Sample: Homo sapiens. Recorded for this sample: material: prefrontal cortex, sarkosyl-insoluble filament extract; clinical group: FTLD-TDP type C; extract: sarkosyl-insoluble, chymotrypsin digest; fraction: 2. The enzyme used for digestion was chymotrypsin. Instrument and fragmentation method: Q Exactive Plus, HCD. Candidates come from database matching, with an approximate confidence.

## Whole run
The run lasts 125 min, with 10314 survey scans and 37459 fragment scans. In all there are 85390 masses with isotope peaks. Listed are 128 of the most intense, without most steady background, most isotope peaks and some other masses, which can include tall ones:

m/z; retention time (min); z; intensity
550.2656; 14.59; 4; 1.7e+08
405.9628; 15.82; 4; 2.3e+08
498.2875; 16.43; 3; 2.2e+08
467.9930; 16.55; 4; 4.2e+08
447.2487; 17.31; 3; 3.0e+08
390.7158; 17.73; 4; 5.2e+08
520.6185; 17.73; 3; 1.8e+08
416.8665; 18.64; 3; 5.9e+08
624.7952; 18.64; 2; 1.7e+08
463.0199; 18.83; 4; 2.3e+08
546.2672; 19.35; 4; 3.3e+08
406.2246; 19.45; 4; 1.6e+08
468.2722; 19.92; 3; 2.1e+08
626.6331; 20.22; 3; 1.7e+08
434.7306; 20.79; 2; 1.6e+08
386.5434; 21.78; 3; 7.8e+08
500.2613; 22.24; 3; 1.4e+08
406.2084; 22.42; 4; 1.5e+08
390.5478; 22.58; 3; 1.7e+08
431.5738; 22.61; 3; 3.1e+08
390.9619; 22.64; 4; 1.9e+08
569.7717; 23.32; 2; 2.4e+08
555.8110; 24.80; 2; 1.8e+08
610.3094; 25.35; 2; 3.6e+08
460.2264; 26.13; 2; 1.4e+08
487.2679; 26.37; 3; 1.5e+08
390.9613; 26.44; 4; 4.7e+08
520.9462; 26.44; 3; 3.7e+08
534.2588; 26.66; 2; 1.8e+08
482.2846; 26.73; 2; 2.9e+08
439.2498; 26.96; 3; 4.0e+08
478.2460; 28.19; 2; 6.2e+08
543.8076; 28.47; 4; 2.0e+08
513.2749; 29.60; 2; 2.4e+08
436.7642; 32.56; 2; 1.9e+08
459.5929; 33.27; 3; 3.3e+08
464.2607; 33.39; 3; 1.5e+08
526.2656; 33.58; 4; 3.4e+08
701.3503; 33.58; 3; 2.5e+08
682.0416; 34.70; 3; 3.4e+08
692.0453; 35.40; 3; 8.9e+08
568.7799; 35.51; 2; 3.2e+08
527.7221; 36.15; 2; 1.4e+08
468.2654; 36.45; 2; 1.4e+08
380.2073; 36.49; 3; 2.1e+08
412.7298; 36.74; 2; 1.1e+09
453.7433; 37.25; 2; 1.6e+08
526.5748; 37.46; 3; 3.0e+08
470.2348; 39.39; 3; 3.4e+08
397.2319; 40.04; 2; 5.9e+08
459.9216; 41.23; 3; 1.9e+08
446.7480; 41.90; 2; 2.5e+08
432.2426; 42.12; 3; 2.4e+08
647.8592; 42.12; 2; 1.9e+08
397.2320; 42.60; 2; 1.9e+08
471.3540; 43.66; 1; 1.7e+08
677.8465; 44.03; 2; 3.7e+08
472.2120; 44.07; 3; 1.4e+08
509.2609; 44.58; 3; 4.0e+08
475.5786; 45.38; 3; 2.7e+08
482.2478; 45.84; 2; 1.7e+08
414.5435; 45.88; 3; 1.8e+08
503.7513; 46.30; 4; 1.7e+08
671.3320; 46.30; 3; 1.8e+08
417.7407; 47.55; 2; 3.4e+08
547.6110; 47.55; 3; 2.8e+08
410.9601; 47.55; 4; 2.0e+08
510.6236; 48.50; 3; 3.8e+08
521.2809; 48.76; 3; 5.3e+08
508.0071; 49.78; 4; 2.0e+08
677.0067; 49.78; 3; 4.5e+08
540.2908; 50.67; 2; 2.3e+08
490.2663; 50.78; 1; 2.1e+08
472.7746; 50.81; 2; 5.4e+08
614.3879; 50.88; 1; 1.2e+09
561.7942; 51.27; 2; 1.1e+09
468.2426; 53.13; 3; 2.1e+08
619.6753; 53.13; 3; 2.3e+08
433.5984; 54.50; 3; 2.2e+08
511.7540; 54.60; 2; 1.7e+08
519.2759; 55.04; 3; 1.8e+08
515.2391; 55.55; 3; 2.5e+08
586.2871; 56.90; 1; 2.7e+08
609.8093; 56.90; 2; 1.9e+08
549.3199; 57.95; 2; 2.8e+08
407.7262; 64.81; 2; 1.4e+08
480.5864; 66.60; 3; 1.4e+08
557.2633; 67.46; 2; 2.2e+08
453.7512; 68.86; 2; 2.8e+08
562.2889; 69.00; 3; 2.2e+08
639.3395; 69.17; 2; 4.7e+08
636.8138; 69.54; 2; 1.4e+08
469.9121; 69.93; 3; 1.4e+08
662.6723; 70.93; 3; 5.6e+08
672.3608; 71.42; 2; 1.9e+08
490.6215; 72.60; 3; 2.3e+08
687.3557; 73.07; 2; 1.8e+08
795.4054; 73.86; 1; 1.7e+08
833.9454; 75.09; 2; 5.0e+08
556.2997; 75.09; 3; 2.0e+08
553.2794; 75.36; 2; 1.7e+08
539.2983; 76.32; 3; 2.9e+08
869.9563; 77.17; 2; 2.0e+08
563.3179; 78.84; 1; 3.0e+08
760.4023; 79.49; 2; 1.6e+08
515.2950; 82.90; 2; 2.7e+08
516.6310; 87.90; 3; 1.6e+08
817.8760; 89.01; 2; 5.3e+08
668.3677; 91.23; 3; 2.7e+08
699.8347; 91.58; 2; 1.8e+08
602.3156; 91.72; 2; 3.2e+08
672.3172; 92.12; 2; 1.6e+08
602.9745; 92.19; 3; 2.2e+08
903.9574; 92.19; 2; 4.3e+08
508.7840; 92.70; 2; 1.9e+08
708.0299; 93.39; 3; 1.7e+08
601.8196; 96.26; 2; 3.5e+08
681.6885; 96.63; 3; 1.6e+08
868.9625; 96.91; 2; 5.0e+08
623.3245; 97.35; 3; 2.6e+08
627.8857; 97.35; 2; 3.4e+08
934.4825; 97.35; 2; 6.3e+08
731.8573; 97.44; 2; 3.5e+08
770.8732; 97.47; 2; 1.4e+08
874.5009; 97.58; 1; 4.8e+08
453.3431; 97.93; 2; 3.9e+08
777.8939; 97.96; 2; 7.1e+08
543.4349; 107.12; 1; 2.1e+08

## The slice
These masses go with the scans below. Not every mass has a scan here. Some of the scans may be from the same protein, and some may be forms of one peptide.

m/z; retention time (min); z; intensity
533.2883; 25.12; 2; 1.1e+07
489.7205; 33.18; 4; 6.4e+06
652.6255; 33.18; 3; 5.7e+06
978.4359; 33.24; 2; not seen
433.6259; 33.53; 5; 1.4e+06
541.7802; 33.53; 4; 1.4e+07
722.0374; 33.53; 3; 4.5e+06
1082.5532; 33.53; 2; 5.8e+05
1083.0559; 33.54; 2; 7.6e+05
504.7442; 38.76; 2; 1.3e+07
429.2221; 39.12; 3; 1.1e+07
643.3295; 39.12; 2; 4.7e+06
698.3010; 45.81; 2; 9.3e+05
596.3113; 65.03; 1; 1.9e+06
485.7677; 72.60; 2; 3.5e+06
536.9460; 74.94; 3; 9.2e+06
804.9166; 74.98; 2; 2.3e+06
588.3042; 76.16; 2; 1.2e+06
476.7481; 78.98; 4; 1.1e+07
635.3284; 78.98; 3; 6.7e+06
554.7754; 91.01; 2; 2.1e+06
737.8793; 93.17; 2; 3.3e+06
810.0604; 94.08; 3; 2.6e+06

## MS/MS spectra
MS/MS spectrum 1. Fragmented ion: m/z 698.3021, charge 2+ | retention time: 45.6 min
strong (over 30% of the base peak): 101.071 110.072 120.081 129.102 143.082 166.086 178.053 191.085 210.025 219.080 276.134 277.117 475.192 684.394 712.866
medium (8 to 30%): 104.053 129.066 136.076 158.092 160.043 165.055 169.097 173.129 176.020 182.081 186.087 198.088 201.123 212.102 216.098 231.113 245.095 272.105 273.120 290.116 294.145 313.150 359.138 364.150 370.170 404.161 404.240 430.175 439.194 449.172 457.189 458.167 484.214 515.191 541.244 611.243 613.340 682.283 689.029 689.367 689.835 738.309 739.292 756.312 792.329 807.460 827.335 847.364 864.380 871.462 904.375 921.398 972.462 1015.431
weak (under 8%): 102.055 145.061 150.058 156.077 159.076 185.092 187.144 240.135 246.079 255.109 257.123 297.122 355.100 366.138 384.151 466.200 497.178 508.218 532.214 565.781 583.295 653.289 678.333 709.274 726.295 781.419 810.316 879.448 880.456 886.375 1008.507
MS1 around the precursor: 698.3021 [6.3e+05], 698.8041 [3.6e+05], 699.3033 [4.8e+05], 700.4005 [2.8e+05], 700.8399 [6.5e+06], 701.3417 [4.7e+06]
Possible sequences: {"SMANAGPNTNGSQF": "99%"}
Source protein: Peptidyl-prolyl cis-trans isomerase A (PPIA, P62937) (or a close relative)
Annotated peaks: 101.071 imm Q, 104.053 imm M, 120.081 imm F, 166.086 y(1), 191.085 a(2), 219.080 b(2), 255.109 int. TNG-H2O, 257.123 int. ANA, 272.105 b(3)-H2O, 273.120 int. TNG, 276.134 y(2)-H2O, 277.117 y(2)-NH3, 290.116 b(3), 294.145 y(2), 313.150 int. PNT, 364.150 y(3)-NH3, 370.170 int. GPNT, 404.161 b(4), 457.189 b(5)-H2O, 458.167 b(5)-NH3, 475.192 b(5), 484.214 int. PNTNG, 515.191 b(6)-NH3, 532.214 b(6), 653.289 y(6), 726.295 b(8)-NH3, 827.335 b(9)-NH3, 847.364 y(8)-NH3, 864.380 y(8), 904.375 y(9)-NH3, 921.398 y(9), 1015.431 b(11)

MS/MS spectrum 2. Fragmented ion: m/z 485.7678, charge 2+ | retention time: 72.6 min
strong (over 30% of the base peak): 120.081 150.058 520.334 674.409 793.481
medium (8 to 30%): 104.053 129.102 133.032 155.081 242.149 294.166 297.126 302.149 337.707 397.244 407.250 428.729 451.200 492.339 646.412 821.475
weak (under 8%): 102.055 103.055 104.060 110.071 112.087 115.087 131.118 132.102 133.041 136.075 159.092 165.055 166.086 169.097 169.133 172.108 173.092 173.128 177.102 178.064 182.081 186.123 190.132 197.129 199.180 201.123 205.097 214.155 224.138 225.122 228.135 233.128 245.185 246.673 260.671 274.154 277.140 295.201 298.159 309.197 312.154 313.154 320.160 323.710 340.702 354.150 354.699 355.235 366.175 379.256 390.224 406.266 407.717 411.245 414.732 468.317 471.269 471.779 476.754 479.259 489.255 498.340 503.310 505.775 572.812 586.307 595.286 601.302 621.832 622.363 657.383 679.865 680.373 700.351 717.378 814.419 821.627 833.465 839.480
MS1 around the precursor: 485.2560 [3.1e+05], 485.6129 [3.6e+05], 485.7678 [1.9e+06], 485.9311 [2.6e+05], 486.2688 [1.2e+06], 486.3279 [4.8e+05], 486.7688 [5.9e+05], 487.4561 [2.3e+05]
Possible sequences: {"HRIIPGFM": "99%"}
Source protein: Peptidyl-prolyl cis-trans isomerase A (PPIA, P62937) (or a close relative)
Annotated peaks: 104.053 imm M, 110.071 imm H, 112.087 imm R-NH3, 120.081 imm F, 150.058 y(1), 155.081 int. PG, 177.102 int. GF-CO, 205.097 int. GF, 260.671 b(4)²⁺, 277.140 b(2)-NH3, 294.166 b(2), 297.126 y(2), 302.149 int. PGF, 309.197 b(5)²⁺, 337.707 b(6)²⁺, 354.150 y(3), 379.256 a(3), 390.224 b(3)-NH3, 407.250 b(3), 411.245 b(7)²⁺, 451.200 y(4), 492.339 a(4), 503.310 b(4)-NH3, 520.334 b(4), 646.412 a(6), 657.383 b(6)-NH3, 674.409 b(6), 793.481 a(7), 821.475 b(7), 833.465 y(7)

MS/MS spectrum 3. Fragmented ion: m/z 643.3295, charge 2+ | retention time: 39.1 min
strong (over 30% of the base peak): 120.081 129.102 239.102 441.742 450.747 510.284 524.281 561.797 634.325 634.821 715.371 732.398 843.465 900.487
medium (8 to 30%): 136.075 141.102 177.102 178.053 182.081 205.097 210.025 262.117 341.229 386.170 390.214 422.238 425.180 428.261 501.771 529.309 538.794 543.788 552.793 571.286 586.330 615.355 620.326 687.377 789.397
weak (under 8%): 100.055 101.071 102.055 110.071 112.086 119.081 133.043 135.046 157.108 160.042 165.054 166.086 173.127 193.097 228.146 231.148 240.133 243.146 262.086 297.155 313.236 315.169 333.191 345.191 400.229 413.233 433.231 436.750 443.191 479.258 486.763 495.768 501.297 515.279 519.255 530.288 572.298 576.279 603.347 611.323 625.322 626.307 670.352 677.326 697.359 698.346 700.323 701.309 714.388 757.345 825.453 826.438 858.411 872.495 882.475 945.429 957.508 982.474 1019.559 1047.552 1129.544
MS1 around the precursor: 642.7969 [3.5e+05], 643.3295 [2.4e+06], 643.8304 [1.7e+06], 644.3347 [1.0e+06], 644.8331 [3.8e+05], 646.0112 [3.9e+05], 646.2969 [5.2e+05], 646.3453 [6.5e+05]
Possible sequences: {"RALSTGEKGFGY": "99%"}
Source protein: Peptidyl-prolyl cis-trans isomerase A (PPIA, P62937)
Annotated peaks: 102.055 imm E, 112.086 imm R-NH3, 120.081 imm F, 136.075 imm Y, 177.102 int. GF-CO, 182.081 y(1), 205.097 int. GF, 228.146 b(2), 239.102 y(2), 262.117 int. GFG, 313.236 a(3), 333.191 int. KGF, 341.229 b(3), 386.170 y(3), 390.214 int. KGFG, 413.233 b(8)-H2O²⁺, 422.238 b(8)²⁺, 425.180 y(4)-H2O, 428.261 b(4), 441.742 b(9)-H2O²⁺, 443.191 y(4), 450.747 b(9)²⁺, 515.279 b(10)-H2O²⁺, 524.281 b(10)²⁺, 529.309 b(5), 543.788 b(11)-H2O²⁺, 552.793 b(11)²⁺, 571.286 y(5), 586.330 b(6), 634.325 p-H2O²⁺, 634.821 p-NH3²⁺, 687.377 a(7), 697.359 b(7)-H2O, 698.346 b(7)-NH3, 700.323 y(6), 715.371 b(7), 757.345 y(7), 825.453 b(8)-H2O, 826.438 b(8)-NH3, 843.465 b(8), 872.495 a(9), 882.475 b(9)-H2O, 900.487 b(9), 945.429 y(9), 1019.559 a(10), 1047.552 b(10), 1129.544 y(11)

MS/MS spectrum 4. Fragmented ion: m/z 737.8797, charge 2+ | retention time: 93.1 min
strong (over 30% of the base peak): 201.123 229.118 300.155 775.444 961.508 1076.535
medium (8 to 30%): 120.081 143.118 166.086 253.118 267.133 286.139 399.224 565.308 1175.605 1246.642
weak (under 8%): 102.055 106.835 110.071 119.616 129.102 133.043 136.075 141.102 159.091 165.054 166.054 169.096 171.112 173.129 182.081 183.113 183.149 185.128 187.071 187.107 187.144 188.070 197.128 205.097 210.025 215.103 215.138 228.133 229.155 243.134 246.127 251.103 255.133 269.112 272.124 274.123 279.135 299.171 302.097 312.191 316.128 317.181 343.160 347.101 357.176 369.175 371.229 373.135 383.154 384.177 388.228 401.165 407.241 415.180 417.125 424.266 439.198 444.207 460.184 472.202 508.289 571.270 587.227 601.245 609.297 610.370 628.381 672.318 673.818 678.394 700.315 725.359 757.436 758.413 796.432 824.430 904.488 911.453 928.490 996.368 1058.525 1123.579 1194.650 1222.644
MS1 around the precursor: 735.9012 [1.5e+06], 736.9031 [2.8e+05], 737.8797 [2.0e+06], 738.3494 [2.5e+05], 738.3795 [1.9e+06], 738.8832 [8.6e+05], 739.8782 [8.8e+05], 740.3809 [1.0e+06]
Possible sequences: {"DIAVDGEPLGRVSF": "99%"}
Source protein: Peptidyl-prolyl cis-trans isomerase A (PPIA, P62937)
Annotated peaks: 102.055 imm E, 120.081 imm F, 143.118 int. AV-CO, 166.086 y(1), 169.096 int. VS-H2O, 171.112 int. AV, 185.128 int. IA, 187.071 int. GE, 187.107 int. VS, 201.123 a(2), 215.103 int. VD, 229.118 b(2), 253.118 y(2), 272.124 int. VDG, 286.139 int. AVD, 300.155 b(3), 302.097 int. DGE, 343.160 int. AVDG, 371.229 a(4), 388.228 y(7)²⁺, 399.224 b(4), 401.165 int. VDGE, 424.266 int. PLGR, 508.289 y(4), 565.308 y(5), 571.270 b(6), 610.370 int. PLGRVS, 672.318 a(7), 678.394 y(6), 700.315 b(7), 757.436 y(7)-H2O, 758.413 y(7)-NH3, 775.444 y(7), 904.488 y(8), 961.508 y(9), 1058.525 y(10)-H2O, 1076.535 y(10), 1123.579 b(11), 1175.605 y(11), 1194.650 a(12), 1222.644 b(12), 1246.642 y(12)

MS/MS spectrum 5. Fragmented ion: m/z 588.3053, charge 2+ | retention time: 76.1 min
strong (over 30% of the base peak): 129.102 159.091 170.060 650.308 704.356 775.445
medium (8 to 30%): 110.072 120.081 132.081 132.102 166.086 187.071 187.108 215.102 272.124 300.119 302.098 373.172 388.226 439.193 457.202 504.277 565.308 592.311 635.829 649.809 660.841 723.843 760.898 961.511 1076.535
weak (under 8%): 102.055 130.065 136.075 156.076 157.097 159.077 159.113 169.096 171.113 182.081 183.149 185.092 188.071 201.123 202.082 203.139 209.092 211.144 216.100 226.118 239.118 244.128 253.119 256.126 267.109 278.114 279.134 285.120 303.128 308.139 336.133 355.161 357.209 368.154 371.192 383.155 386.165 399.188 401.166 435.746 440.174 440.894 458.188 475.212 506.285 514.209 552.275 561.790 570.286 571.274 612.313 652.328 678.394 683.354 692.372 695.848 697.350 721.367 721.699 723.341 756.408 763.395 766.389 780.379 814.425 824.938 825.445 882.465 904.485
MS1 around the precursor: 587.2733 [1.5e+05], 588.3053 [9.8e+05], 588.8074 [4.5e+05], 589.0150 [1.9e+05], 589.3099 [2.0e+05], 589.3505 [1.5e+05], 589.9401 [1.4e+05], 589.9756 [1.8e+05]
Relative to scan 4, the neutral mass is about 299.15 Da lighter. The peaks in common include that scan's y(2), y(5), y(6), y(7), y(7)²⁺, y(8), y(9) and y(10). Shifted by that mass: scan 4's b(6) to 272.124 (b(3) here), b(7) to 401.166 (b(4) here).
Possible sequences: {"VDGEPLGRVSF": "99%"}
Source protein: Peptidyl-prolyl cis-trans isomerase A (PPIA, P62937)
Annotated peaks: 102.055 imm E, 120.081 imm F, 166.086 y(1), 187.108 a(2), 215.102 b(2), 244.128 a(3), 253.119 y(2), 272.124 b(3), 302.098 int. DGE, 373.172 a(4), 383.155 b(4)-H2O, 388.226 y(7)²⁺, 401.166 b(4), 565.308 y(5), 650.308 b(7)-H2O, 678.394 y(6), 775.445 y(7), 904.485 y(8), 961.511 y(9), 1076.535 y(10)

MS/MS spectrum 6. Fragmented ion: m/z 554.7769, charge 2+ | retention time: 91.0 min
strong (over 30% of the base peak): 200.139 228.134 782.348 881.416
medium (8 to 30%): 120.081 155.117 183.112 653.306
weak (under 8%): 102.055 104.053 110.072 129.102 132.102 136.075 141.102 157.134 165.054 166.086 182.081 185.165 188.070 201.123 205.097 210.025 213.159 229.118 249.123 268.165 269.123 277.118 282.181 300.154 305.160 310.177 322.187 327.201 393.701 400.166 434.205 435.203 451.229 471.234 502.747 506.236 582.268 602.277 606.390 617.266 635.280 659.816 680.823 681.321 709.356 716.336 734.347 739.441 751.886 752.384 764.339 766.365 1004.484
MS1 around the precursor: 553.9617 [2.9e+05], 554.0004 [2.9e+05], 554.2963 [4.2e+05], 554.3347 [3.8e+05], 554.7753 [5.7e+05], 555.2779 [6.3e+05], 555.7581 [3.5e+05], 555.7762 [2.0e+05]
Possible sequences: {"NIVEAMERF": "99%"}
Source protein: Peptidyl-prolyl cis-trans isomerase A (PPIA, P62937)
Annotated peaks: 102.055 imm E, 104.053 imm M, 120.081 imm F, 166.086 y(1), 185.165 int. IV-CO, 200.139 a(2), 201.123 int. VE-CO, 213.159 int. IV, 228.134 b(2), 229.118 int. VE, 300.154 int. VEA, 305.160 y(2)-NH3, 310.177 b(3)-NH3, 322.187 y(2), 327.201 b(3), 434.205 y(3)-NH3, 451.229 y(3), 582.268 y(4), 653.306 y(5), 764.339 y(6)-H2O, 782.348 y(6), 881.416 y(7)

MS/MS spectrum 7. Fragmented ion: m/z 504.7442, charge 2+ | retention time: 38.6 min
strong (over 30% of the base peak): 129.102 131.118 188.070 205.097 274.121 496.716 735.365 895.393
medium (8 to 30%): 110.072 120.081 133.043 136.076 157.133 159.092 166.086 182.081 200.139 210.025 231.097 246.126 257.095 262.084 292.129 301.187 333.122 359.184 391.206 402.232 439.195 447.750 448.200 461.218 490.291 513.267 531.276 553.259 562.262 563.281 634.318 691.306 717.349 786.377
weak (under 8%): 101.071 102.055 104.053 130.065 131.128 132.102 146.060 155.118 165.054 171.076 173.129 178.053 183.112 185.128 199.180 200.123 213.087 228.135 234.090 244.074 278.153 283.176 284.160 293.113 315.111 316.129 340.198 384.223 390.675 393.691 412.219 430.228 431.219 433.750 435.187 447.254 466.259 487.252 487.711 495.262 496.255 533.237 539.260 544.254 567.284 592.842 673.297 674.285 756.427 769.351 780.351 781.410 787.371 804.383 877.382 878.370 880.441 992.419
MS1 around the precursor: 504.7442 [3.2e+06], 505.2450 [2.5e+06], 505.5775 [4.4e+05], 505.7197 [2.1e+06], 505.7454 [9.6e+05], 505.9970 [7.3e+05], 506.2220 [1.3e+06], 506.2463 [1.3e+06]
Possible sequences: {"IC[Carbamidomethyl]TAKTEW": "99%"}
Source protein: Peptidyl-prolyl cis-trans isomerase A (PPIA, P62937) (or a close relative)
Annotated peaks: 102.055 imm E, 133.043 imm C(cam), 159.092 imm W, 205.097 y(1), 246.126 a(2), 274.121 b(2), 283.176 int. TAK-H2O, 301.187 int. TAK, 315.111 int. C[Carbamidomethyl]TA-H2O, 316.129 y(2)-H2O, 333.122 int. C[Carbamidomethyl]TA, 359.184 y(6)-H2O²⁺, 393.691 b(7)-H2O²⁺, 402.232 int. TAKT, 430.228 int. AKTE, 435.187 y(3), 439.195 y(7)-H2O²⁺, 448.200 y(7)²⁺, 461.218 int. C[Carbamidomethyl]TAK, 563.281 y(4), 634.318 y(5), 717.349 y(6)-H2O, 735.365 y(6), 786.377 b(7)-H2O, 804.383 b(7), 877.382 y(7)-H2O, 878.370 y(7)-NH3, 895.393 y(7)

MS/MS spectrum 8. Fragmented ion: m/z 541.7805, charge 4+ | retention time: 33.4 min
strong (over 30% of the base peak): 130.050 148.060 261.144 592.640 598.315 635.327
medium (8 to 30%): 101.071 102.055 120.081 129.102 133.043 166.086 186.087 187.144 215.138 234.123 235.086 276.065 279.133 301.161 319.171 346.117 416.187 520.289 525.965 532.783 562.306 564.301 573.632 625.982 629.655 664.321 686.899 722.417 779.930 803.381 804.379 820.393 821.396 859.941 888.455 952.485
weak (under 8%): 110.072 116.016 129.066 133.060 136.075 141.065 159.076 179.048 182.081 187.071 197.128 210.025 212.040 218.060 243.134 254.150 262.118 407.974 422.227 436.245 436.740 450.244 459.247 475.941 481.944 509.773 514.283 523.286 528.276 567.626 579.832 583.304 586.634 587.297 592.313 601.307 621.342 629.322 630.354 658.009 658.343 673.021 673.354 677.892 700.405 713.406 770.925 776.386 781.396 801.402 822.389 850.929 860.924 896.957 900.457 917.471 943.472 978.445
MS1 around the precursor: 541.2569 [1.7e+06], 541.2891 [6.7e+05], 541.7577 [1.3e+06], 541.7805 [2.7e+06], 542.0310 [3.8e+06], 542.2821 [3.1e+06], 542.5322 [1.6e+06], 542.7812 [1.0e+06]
Possible sequences: {"GSRN[Deamidated]GKTSKKITIADC[Carbamidomethyl]GQLE": "98%"}
Source protein: Peptidyl-prolyl cis-trans isomerase A (PPIA, P62937)
Annotated peaks: 101.071 imm Q, 102.055 imm E, 130.050 y(1)-H2O, 133.043 imm C(cam), 148.060 y(1), 159.076 int. AD-CO, 186.087 int. GQ, 187.071 int. AD, 187.144 int. IT-CO, 197.128 int. IT-H2O, 215.138 int. IT, 218.060 int. C[Carbamidomethyl]G, 243.134 y(2)-H2O, 261.144 y(2), 276.065 int. DC[Carbamidomethyl], 301.161 b(3), 346.117 int. C[Carbamidomethyl]GQ, 416.187 b(4), 450.244 b(9)-H2O²⁺, 459.247 b(9)²⁺, 481.944 b(14)³⁺, 514.283 b(10)-H2O²⁺, 520.289 b(15)³⁺, 523.286 b(10)²⁺, 573.632 b(16)³⁺, 579.832 b(11)²⁺, 592.640 b(17)³⁺, 601.307 b(6), 621.342 b(12)-H2O²⁺, 630.354 b(12)²⁺, 635.327 b(18)³⁺, 673.021 b(19)³⁺, 673.354 b(19)³⁺ M+1, 677.892 b(13)-H2O²⁺, 686.899 b(13)²⁺, 713.406 b(14)-H2O²⁺, 722.417 b(14)²⁺, 770.925 b(15)-H2O²⁺, 779.930 b(15)²⁺, 850.929 b(16)-H2O²⁺, 859.941 b(16)²⁺, 888.455 b(17)²⁺, 900.457 b(9)-NH3, 917.471 b(9), 943.472 b(18)-H2O²⁺, 952.485 b(18)²⁺

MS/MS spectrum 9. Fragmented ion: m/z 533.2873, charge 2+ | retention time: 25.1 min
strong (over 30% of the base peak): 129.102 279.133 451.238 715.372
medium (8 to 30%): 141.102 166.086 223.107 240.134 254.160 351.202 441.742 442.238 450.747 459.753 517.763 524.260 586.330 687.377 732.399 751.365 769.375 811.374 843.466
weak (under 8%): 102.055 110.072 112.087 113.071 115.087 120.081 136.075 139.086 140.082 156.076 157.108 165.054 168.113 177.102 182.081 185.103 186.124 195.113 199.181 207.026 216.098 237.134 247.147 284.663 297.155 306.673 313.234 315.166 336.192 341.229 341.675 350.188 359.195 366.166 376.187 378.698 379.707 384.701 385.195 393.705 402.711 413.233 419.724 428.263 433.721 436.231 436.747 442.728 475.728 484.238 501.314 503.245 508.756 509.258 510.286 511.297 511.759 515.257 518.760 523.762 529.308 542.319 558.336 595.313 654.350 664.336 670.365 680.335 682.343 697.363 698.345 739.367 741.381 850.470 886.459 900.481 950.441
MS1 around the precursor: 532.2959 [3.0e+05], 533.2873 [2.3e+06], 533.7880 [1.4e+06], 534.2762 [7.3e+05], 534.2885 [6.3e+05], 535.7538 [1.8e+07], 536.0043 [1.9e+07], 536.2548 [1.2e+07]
Against scan 3, the neutral mass is about 220.08 Da lighter. Shared peaks include scan 3's b(3), b(4), b(5), b(6), b(7), b(8), b(9) and b(9)²⁺. Moved by the same mass: scan 3's y(3) to 166.086 (y(1) here), y(4) to 223.107 (y(2) here), y(5) to 351.202 (y(3) here).
Possible sequences: {"RALSTGEKGF": "99%"}
Source protein: Peptidyl-prolyl cis-trans isomerase A (PPIA, P62937) (or a close relative)
Annotated peaks: 102.055 imm E, 112.087 imm R-NH3, 120.081 imm F, 166.086 y(1), 223.107 y(2), 284.663 b(6)-H2O²⁺, 297.155 int. GEK-H2O, 313.234 a(3), 315.166 int. GEK, 341.229 b(3), 351.202 y(3), 359.195 int. LSTG, 413.233 b(8)-H2O²⁺, 428.263 b(4), 441.742 b(9)-H2O²⁺, 442.238 b(9)-NH3²⁺, 450.747 b(9)²⁺, 501.314 a(5), 511.297 b(5)-H2O, 529.308 b(5), 558.336 a(6), 586.330 b(6), 687.377 a(7), 697.363 b(7)-H2O, 698.345 b(7)-NH3, 715.372 b(7), 843.466 b(8), 900.481 b(9)

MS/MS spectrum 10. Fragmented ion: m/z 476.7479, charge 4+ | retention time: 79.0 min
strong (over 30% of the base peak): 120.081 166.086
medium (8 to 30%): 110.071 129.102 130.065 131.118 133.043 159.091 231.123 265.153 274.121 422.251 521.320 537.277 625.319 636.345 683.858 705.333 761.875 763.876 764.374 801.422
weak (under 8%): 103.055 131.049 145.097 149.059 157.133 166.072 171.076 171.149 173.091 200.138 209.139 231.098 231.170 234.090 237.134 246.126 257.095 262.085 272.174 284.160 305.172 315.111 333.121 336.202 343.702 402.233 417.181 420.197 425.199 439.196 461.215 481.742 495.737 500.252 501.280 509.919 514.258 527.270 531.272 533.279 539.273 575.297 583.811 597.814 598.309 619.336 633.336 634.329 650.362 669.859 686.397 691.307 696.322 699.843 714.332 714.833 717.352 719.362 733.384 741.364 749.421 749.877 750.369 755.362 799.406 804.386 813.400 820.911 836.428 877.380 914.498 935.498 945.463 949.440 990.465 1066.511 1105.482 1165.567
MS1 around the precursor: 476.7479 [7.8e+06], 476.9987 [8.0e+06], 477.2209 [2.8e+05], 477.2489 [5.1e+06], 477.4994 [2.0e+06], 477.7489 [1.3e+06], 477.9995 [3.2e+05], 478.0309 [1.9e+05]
Possible sequences: {"IC[Carbamidomethyl]TAKTEWLDGKHVVF": "99%"}
Source protein: Peptidyl-prolyl cis-trans isomerase A (PPIA, P62937)
Annotated peaks: 110.071 imm H, 120.081 imm F, 133.043 imm C(cam), 159.091 imm W, 166.086 y(1), 246.126 a(2), 265.153 y(2), 274.121 b(2), 315.111 int. C[Carbamidomethyl]TA-H2O, 333.121 int. C[Carbamidomethyl]TA, 336.202 int. HVV, 343.702 y(6)²⁺, 402.233 int. TAKT, 422.251 int. GKHV, 461.215 int. C[Carbamidomethyl]TAK, 495.737 b(8)²⁺, 501.280 y(4), 514.258 b(13)³⁺, 686.397 y(6), 761.875 b(13)-H2O²⁺, 801.422 y(7), 804.386 b(7), 914.498 y(8), 990.465 b(8)

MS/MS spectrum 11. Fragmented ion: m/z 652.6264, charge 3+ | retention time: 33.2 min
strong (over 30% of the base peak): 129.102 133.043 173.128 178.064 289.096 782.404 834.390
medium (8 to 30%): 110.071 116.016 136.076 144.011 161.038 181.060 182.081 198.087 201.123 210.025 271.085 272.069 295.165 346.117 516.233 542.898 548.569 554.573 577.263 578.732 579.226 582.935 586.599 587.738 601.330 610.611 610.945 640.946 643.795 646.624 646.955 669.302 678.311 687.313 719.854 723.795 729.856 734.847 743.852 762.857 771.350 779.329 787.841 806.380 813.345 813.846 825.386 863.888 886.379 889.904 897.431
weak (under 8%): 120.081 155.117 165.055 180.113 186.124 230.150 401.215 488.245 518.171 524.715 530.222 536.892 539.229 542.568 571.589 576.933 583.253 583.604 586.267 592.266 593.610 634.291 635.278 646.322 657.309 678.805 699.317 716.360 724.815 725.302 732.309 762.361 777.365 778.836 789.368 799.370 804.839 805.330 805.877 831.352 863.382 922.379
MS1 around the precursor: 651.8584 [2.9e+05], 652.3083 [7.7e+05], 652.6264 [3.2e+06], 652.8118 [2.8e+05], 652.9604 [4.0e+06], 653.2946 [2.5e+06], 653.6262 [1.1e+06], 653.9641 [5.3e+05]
Possible sequences: {"C[Carbamidomethyl]QGGDFTRHN[Deamidated]GTGGKSIY": "99%"}
Source protein: Peptidyl-prolyl cis-trans isomerase A (PPIA, P62937)
Annotated peaks: 110.071 imm H, 120.081 imm F, 133.043 a(1), 136.076 imm Y, 173.128 int. SI-CO, 182.081 y(1), 186.124 int. GK, 201.123 int. SI, 271.085 b(2)-H2O, 272.069 b(2)-NH3, 289.096 b(2), 295.165 y(2), 346.117 b(3), 518.171 b(5), 530.222 b(9)²⁺, 578.732 b(10)-H2O²⁺, 579.226 b(10)-NH3²⁺, 587.738 b(10)²⁺, 646.322 y(12)²⁺, 646.624 p-H2O³⁺, 646.955 p-NH3³⁺, 719.854 y(13)²⁺, 723.795 b(14)²⁺, 777.365 y(14)²⁺, 778.836 b(15)-H2O²⁺, 779.329 b(15)-NH3²⁺, 782.404 y(8), 787.841 b(15)²⁺, 805.877 y(15)²⁺, 806.380 y(15)²⁺ M+1, 825.386 y(16)-H2O²⁺, 831.352 b(16)²⁺, 834.390 y(16)²⁺, 889.904 y(17)-NH3²⁺, 897.431 y(9), 922.379 b(8)

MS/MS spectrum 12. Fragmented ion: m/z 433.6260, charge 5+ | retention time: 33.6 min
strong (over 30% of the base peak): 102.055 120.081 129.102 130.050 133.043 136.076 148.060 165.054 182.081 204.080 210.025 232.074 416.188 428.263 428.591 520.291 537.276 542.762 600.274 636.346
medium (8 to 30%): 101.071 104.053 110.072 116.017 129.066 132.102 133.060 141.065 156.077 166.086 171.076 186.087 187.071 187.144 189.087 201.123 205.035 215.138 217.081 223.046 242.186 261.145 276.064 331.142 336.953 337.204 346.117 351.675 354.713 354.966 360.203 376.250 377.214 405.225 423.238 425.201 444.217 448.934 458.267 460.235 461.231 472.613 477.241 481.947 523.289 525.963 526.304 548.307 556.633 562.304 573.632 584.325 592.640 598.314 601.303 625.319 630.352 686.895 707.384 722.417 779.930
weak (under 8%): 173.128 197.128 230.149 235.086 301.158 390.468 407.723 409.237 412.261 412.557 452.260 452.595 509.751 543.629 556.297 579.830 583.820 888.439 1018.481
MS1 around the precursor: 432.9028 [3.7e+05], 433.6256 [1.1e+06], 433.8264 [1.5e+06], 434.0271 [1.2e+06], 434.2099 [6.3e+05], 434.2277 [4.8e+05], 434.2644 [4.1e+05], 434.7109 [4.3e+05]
The same neutral mass as scan 8, in a different charge state and at about the same time. Shared peaks include that scan's b(14)²⁺, b(14)³⁺, b(15)²⁺, b(15)³⁺, b(16)³⁺, b(17)³⁺, y(1) and y(2).
Possible sequences: {"GSRN[Deamidated]GKTSKKITIADC[Carbamidomethyl]GQLE": "95%"}
Source protein: Peptidyl-prolyl cis-trans isomerase A (PPIA, P62937)
Annotated peaks: 101.071 imm Q, 102.055 imm E, 130.050 y(1)-H2O, 133.043 imm C(cam), 148.060 y(1), 261.145 y(2), 301.158 b(3), 351.675 b(7)²⁺, 416.188 b(4), 458.267 b(13)³⁺, 481.947 b(14)³⁺, 520.291 b(15)³⁺, 523.289 b(10)²⁺, 573.632 b(16)³⁺, 579.830 b(11)²⁺, 592.640 b(17)³⁺, 601.303 b(6), 630.352 b(12)²⁺, 686.895 b(13)²⁺, 722.417 b(14)²⁺, 779.930 b(15)²⁺

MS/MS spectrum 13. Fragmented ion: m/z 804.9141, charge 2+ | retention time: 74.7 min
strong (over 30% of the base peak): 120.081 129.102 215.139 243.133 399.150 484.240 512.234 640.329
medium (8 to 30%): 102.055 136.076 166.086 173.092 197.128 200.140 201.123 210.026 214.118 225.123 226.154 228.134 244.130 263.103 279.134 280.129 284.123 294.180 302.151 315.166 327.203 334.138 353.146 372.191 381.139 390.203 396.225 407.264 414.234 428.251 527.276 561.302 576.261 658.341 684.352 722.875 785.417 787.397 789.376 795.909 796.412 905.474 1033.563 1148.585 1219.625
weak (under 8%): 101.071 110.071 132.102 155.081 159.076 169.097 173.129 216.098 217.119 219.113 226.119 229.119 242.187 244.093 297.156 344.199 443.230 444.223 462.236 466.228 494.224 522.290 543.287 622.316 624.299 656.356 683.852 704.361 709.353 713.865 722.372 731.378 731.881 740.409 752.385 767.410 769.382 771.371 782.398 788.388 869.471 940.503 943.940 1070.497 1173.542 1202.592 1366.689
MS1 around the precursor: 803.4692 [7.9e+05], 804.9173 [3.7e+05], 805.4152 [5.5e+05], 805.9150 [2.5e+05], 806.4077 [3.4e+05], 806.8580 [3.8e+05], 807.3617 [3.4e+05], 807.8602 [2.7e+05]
Possible sequences: {"ELFADKVPKTAENF": "99%"}
Source protein: Peptidyl-prolyl cis-trans isomerase A (PPIA, P62937)
Annotated peaks: 102.055 a(1), 120.081 imm F, 166.086 y(1), 215.139 a(2), 225.123 b(2)-H2O, 243.133 b(2), 263.103 y(2)-NH3, 280.129 y(2), 315.166 int. ADK, 327.203 int. PKT, 334.138 int. FAD, 372.191 b(3)-H2O, 390.203 b(3), 414.234 int. ADKV, 443.230 b(4)-H2O, 462.236 int. FADK, 576.261 b(5), 656.356 b(12)-H2O²⁺, 683.852 y(12)²⁺, 704.361 b(6), 709.353 y(6), 713.865 b(13)-NH3²⁺, 722.372 b(13)²⁺, 731.378 y(13)-H2O²⁺, 731.881 y(13)-NH3²⁺, 740.409 y(13)²⁺, 785.417 b(7)-H2O, 788.388 y(7)-H2O, 789.376 y(7)-NH3, 795.909 p-H2O²⁺, 796.412 p-NH3²⁺, 905.474 y(8), 1033.563 y(9), 1148.585 y(10), 1202.592 y(11)-NH3, 1219.625 y(11), 1366.689 y(12)

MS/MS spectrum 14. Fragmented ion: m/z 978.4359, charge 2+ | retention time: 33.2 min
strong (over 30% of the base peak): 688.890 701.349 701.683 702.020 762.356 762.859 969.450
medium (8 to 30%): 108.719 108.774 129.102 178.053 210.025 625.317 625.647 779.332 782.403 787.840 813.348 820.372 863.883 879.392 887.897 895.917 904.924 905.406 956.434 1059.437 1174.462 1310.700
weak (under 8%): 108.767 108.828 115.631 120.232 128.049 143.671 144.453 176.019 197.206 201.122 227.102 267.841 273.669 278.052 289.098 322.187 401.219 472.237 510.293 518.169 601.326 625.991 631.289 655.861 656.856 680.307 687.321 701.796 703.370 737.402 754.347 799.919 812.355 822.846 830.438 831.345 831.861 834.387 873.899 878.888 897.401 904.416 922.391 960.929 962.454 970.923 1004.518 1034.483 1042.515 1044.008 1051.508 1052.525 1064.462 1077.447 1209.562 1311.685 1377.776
The same neutral mass as scan 11, at another charge and at about the same time. Shared peaks include that scan's b(2), b(5), b(8), b(15)²⁺, b(16)²⁺, y(8) and y(16)²⁺.
Possible sequences: {"C[Carbamidomethyl]QGGDFTRHN[Deamidated]GTGGKSIY": "98%"}
Source protein: Peptidyl-prolyl cis-trans isomerase A (PPIA, P62937)
Annotated peaks: 289.098 b(2), 510.293 y(4), 518.169 b(5), 779.332 b(15)-NH3²⁺, 782.403 y(8), 787.840 b(15)²⁺, 822.846 b(16)-NH3²⁺, 831.345 b(16)²⁺, 834.387 y(16)²⁺, 878.888 b(17)-H2O²⁺, 879.392 b(17)-NH3²⁺, 887.897 b(17)²⁺, 922.391 b(8), 969.450 p-H2O²⁺, 1034.483 y(10), 1059.437 b(9), 1174.462 b(10)

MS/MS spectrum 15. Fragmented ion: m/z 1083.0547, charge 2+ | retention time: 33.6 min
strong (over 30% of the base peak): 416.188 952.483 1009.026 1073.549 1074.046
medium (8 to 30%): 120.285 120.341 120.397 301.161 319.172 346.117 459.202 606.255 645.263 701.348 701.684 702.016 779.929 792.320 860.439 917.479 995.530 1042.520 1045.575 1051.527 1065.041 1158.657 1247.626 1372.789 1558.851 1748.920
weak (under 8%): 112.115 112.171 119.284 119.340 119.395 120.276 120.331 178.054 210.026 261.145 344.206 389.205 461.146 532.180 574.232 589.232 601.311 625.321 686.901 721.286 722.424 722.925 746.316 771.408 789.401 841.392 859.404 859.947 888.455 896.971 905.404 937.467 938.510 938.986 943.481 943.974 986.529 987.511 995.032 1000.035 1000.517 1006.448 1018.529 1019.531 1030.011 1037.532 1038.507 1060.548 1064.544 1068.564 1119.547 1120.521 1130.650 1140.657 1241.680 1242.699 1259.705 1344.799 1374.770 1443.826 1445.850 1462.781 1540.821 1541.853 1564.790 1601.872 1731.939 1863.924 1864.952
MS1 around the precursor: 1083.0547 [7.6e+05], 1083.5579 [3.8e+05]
Possible sequences: {"GSRN[Deamidated]GKTSKKITIADC[Carbamidomethyl]GQLE at M+1": "90%"}
Source protein: Peptidyl-prolyl cis-trans isomerase A (PPIA, P62937)
Annotated peaks: 261.145 y(2), 301.161 b(3), 346.117 int. C[Carbamidomethyl]GQ, 389.205 y(3), 416.188 b(4), 459.202 int. C[Carbamidomethyl]GQL, 461.146 int. DC[Carbamidomethyl]GQ, 589.232 y(5)-NH3, 601.311 b(6), 606.255 y(5), 686.901 b(13)²⁺, 721.286 y(6), 722.424 b(14)²⁺, 722.925 b(14)²⁺ M+1, 771.408 b(15)-NH3²⁺, 779.929 b(15)²⁺, 792.320 y(7), 859.947 b(16)²⁺, 888.455 b(17)²⁺, 905.404 y(8), 917.479 b(9), 943.481 b(18)-H2O²⁺, 943.974 b(18)-NH3²⁺, 952.483 b(18)²⁺, 1000.517 b(19)-NH3²⁺, 1006.448 y(9), 1009.026 b(19)²⁺, 1045.575 b(10), 1073.549 p-H2O²⁺, 1074.046 p-NH3²⁺, 1119.547 y(10), 1140.657 b(11)-H2O, 1158.657 b(11), 1247.626 y(11), 1259.705 b(12), 1344.799 a(13), 1372.789 b(13), 1443.826 b(14), 1558.851 b(15), 1748.920 y(16)

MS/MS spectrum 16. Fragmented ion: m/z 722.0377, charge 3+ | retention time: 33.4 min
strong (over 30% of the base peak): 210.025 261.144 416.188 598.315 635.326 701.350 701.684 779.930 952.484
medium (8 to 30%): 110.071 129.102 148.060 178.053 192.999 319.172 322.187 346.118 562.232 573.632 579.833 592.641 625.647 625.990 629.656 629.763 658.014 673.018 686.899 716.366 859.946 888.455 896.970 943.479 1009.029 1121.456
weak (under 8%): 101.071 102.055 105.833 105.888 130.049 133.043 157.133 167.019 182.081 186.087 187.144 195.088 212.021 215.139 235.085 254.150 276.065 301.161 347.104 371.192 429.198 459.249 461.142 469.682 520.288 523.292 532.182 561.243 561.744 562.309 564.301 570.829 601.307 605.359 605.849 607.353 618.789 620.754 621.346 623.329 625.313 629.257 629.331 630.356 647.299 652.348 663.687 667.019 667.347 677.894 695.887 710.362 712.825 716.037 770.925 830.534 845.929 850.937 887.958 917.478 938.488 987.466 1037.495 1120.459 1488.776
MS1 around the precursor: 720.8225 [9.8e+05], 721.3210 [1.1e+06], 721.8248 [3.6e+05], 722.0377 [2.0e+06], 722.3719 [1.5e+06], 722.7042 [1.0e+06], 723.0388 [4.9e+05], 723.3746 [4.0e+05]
The same neutral mass as scan 8, at another charge and at about the same time. Shared peaks include scan 8's b(12)²⁺, b(13)²⁺, b(15)²⁺, b(16)²⁺, b(17)²⁺, b(18)²⁺, y(1) and y(2).
Possible sequences: {"GSRN[Deamidated]GKTSKKITIADC[Carbamidomethyl]GQLE": "98%"}
Source protein: Peptidyl-prolyl cis-trans isomerase A (PPIA, P62937)
Annotated peaks: 101.071 imm Q, 102.055 imm E, 130.049 y(1)-H2O, 133.043 imm C(cam), 148.060 y(1), 261.144 y(2), 301.161 b(3), 346.118 int. C[Carbamidomethyl]GQ, 347.104 int. ADC[Carbamidomethyl], 371.192 y(3)-H2O, 416.188 b(4), 429.198 y(4)-NH3, 461.142 int. DC[Carbamidomethyl]GQ, 523.292 b(10)²⁺, 570.829 b(11)-H2O²⁺, 579.833 b(11)²⁺, 601.307 b(6), 621.346 b(12)-H2O²⁺, 630.356 b(12)²⁺, 677.894 b(13)-H2O²⁺, 686.899 b(13)²⁺, 716.037 p-H2O³⁺, 716.366 p-NH3³⁺, 770.925 b(15)-H2O²⁺, 779.930 b(15)²⁺, 850.937 b(16)-H2O²⁺, 859.946 b(16)²⁺, 888.455 b(17)²⁺, 917.478 b(9), 943.479 b(18)-H2O²⁺, 952.484 b(18)²⁺, 1009.029 b(19)²⁺

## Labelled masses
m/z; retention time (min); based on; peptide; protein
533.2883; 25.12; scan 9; RALSTGEKGF; PPIA (or a close relative)
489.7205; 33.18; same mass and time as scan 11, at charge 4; C[Carbamidomethyl]QGGDFTRHN[Deamidated]GTGGKSIY; PPIA
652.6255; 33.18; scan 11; C[Carbamidomethyl]QGGDFTRHN[Deamidated]GTGGKSIY; PPIA
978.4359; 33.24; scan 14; C[Carbamidomethyl]QGGDFTRHN[Deamidated]GTGGKSIY; PPIA
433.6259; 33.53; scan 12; GSRN[Deamidated]GKTSKKITIADC[Carbamidomethyl]GQLE; PPIA
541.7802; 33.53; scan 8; GSRN[Deamidated]GKTSKKITIADC[Carbamidomethyl]GQLE; PPIA
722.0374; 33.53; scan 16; GSRN[Deamidated]GKTSKKITIADC[Carbamidomethyl]GQLE; PPIA
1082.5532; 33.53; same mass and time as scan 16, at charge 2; GSRN[Deamidated]GKTSKKITIADC[Carbamidomethyl]GQLE; PPIA
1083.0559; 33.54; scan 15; GSRN[Deamidated]GKTSKKITIADC[Carbamidomethyl]GQLE at M+1; PPIA
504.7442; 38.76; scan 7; IC[Carbamidomethyl]TAKTEW; PPIA (or a close relative)
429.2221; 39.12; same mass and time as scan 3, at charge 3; RALSTGEKGFGY; PPIA
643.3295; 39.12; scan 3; RALSTGEKGFGY; PPIA
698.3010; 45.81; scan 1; SMANAGPNTNGSQF; PPIA (or a close relative)
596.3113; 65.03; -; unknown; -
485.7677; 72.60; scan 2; HRIIPGFM; PPIA (or a close relative)
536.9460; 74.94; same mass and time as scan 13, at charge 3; ELFADKVPKTAENF; PPIA
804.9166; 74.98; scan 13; ELFADKVPKTAENF; PPIA
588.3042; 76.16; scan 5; VDGEPLGRVSF; PPIA
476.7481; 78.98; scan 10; IC[Carbamidomethyl]TAKTEWLDGKHVVF; PPIA
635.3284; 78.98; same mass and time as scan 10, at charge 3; IC[Carbamidomethyl]TAKTEWLDGKHVVF; PPIA
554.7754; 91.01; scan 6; NIVEAMERF; PPIA
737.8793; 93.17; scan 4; DIAVDGEPLGRVSF; PPIA
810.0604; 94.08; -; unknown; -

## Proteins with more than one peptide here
- Scans 1, 2, 3, 4, 5, 6, 7, 8, 9, 10, 11, 12, 13, 14, 15 and 16: 12 peptides of Peptidyl-prolyl cis-trans isomerase A (PPIA, P62937). These scans cover residues 9-48, 54-79, 99-112, 114-129 and 137-165 of its 165 residues. 4 of the peptides could also come from a close relative.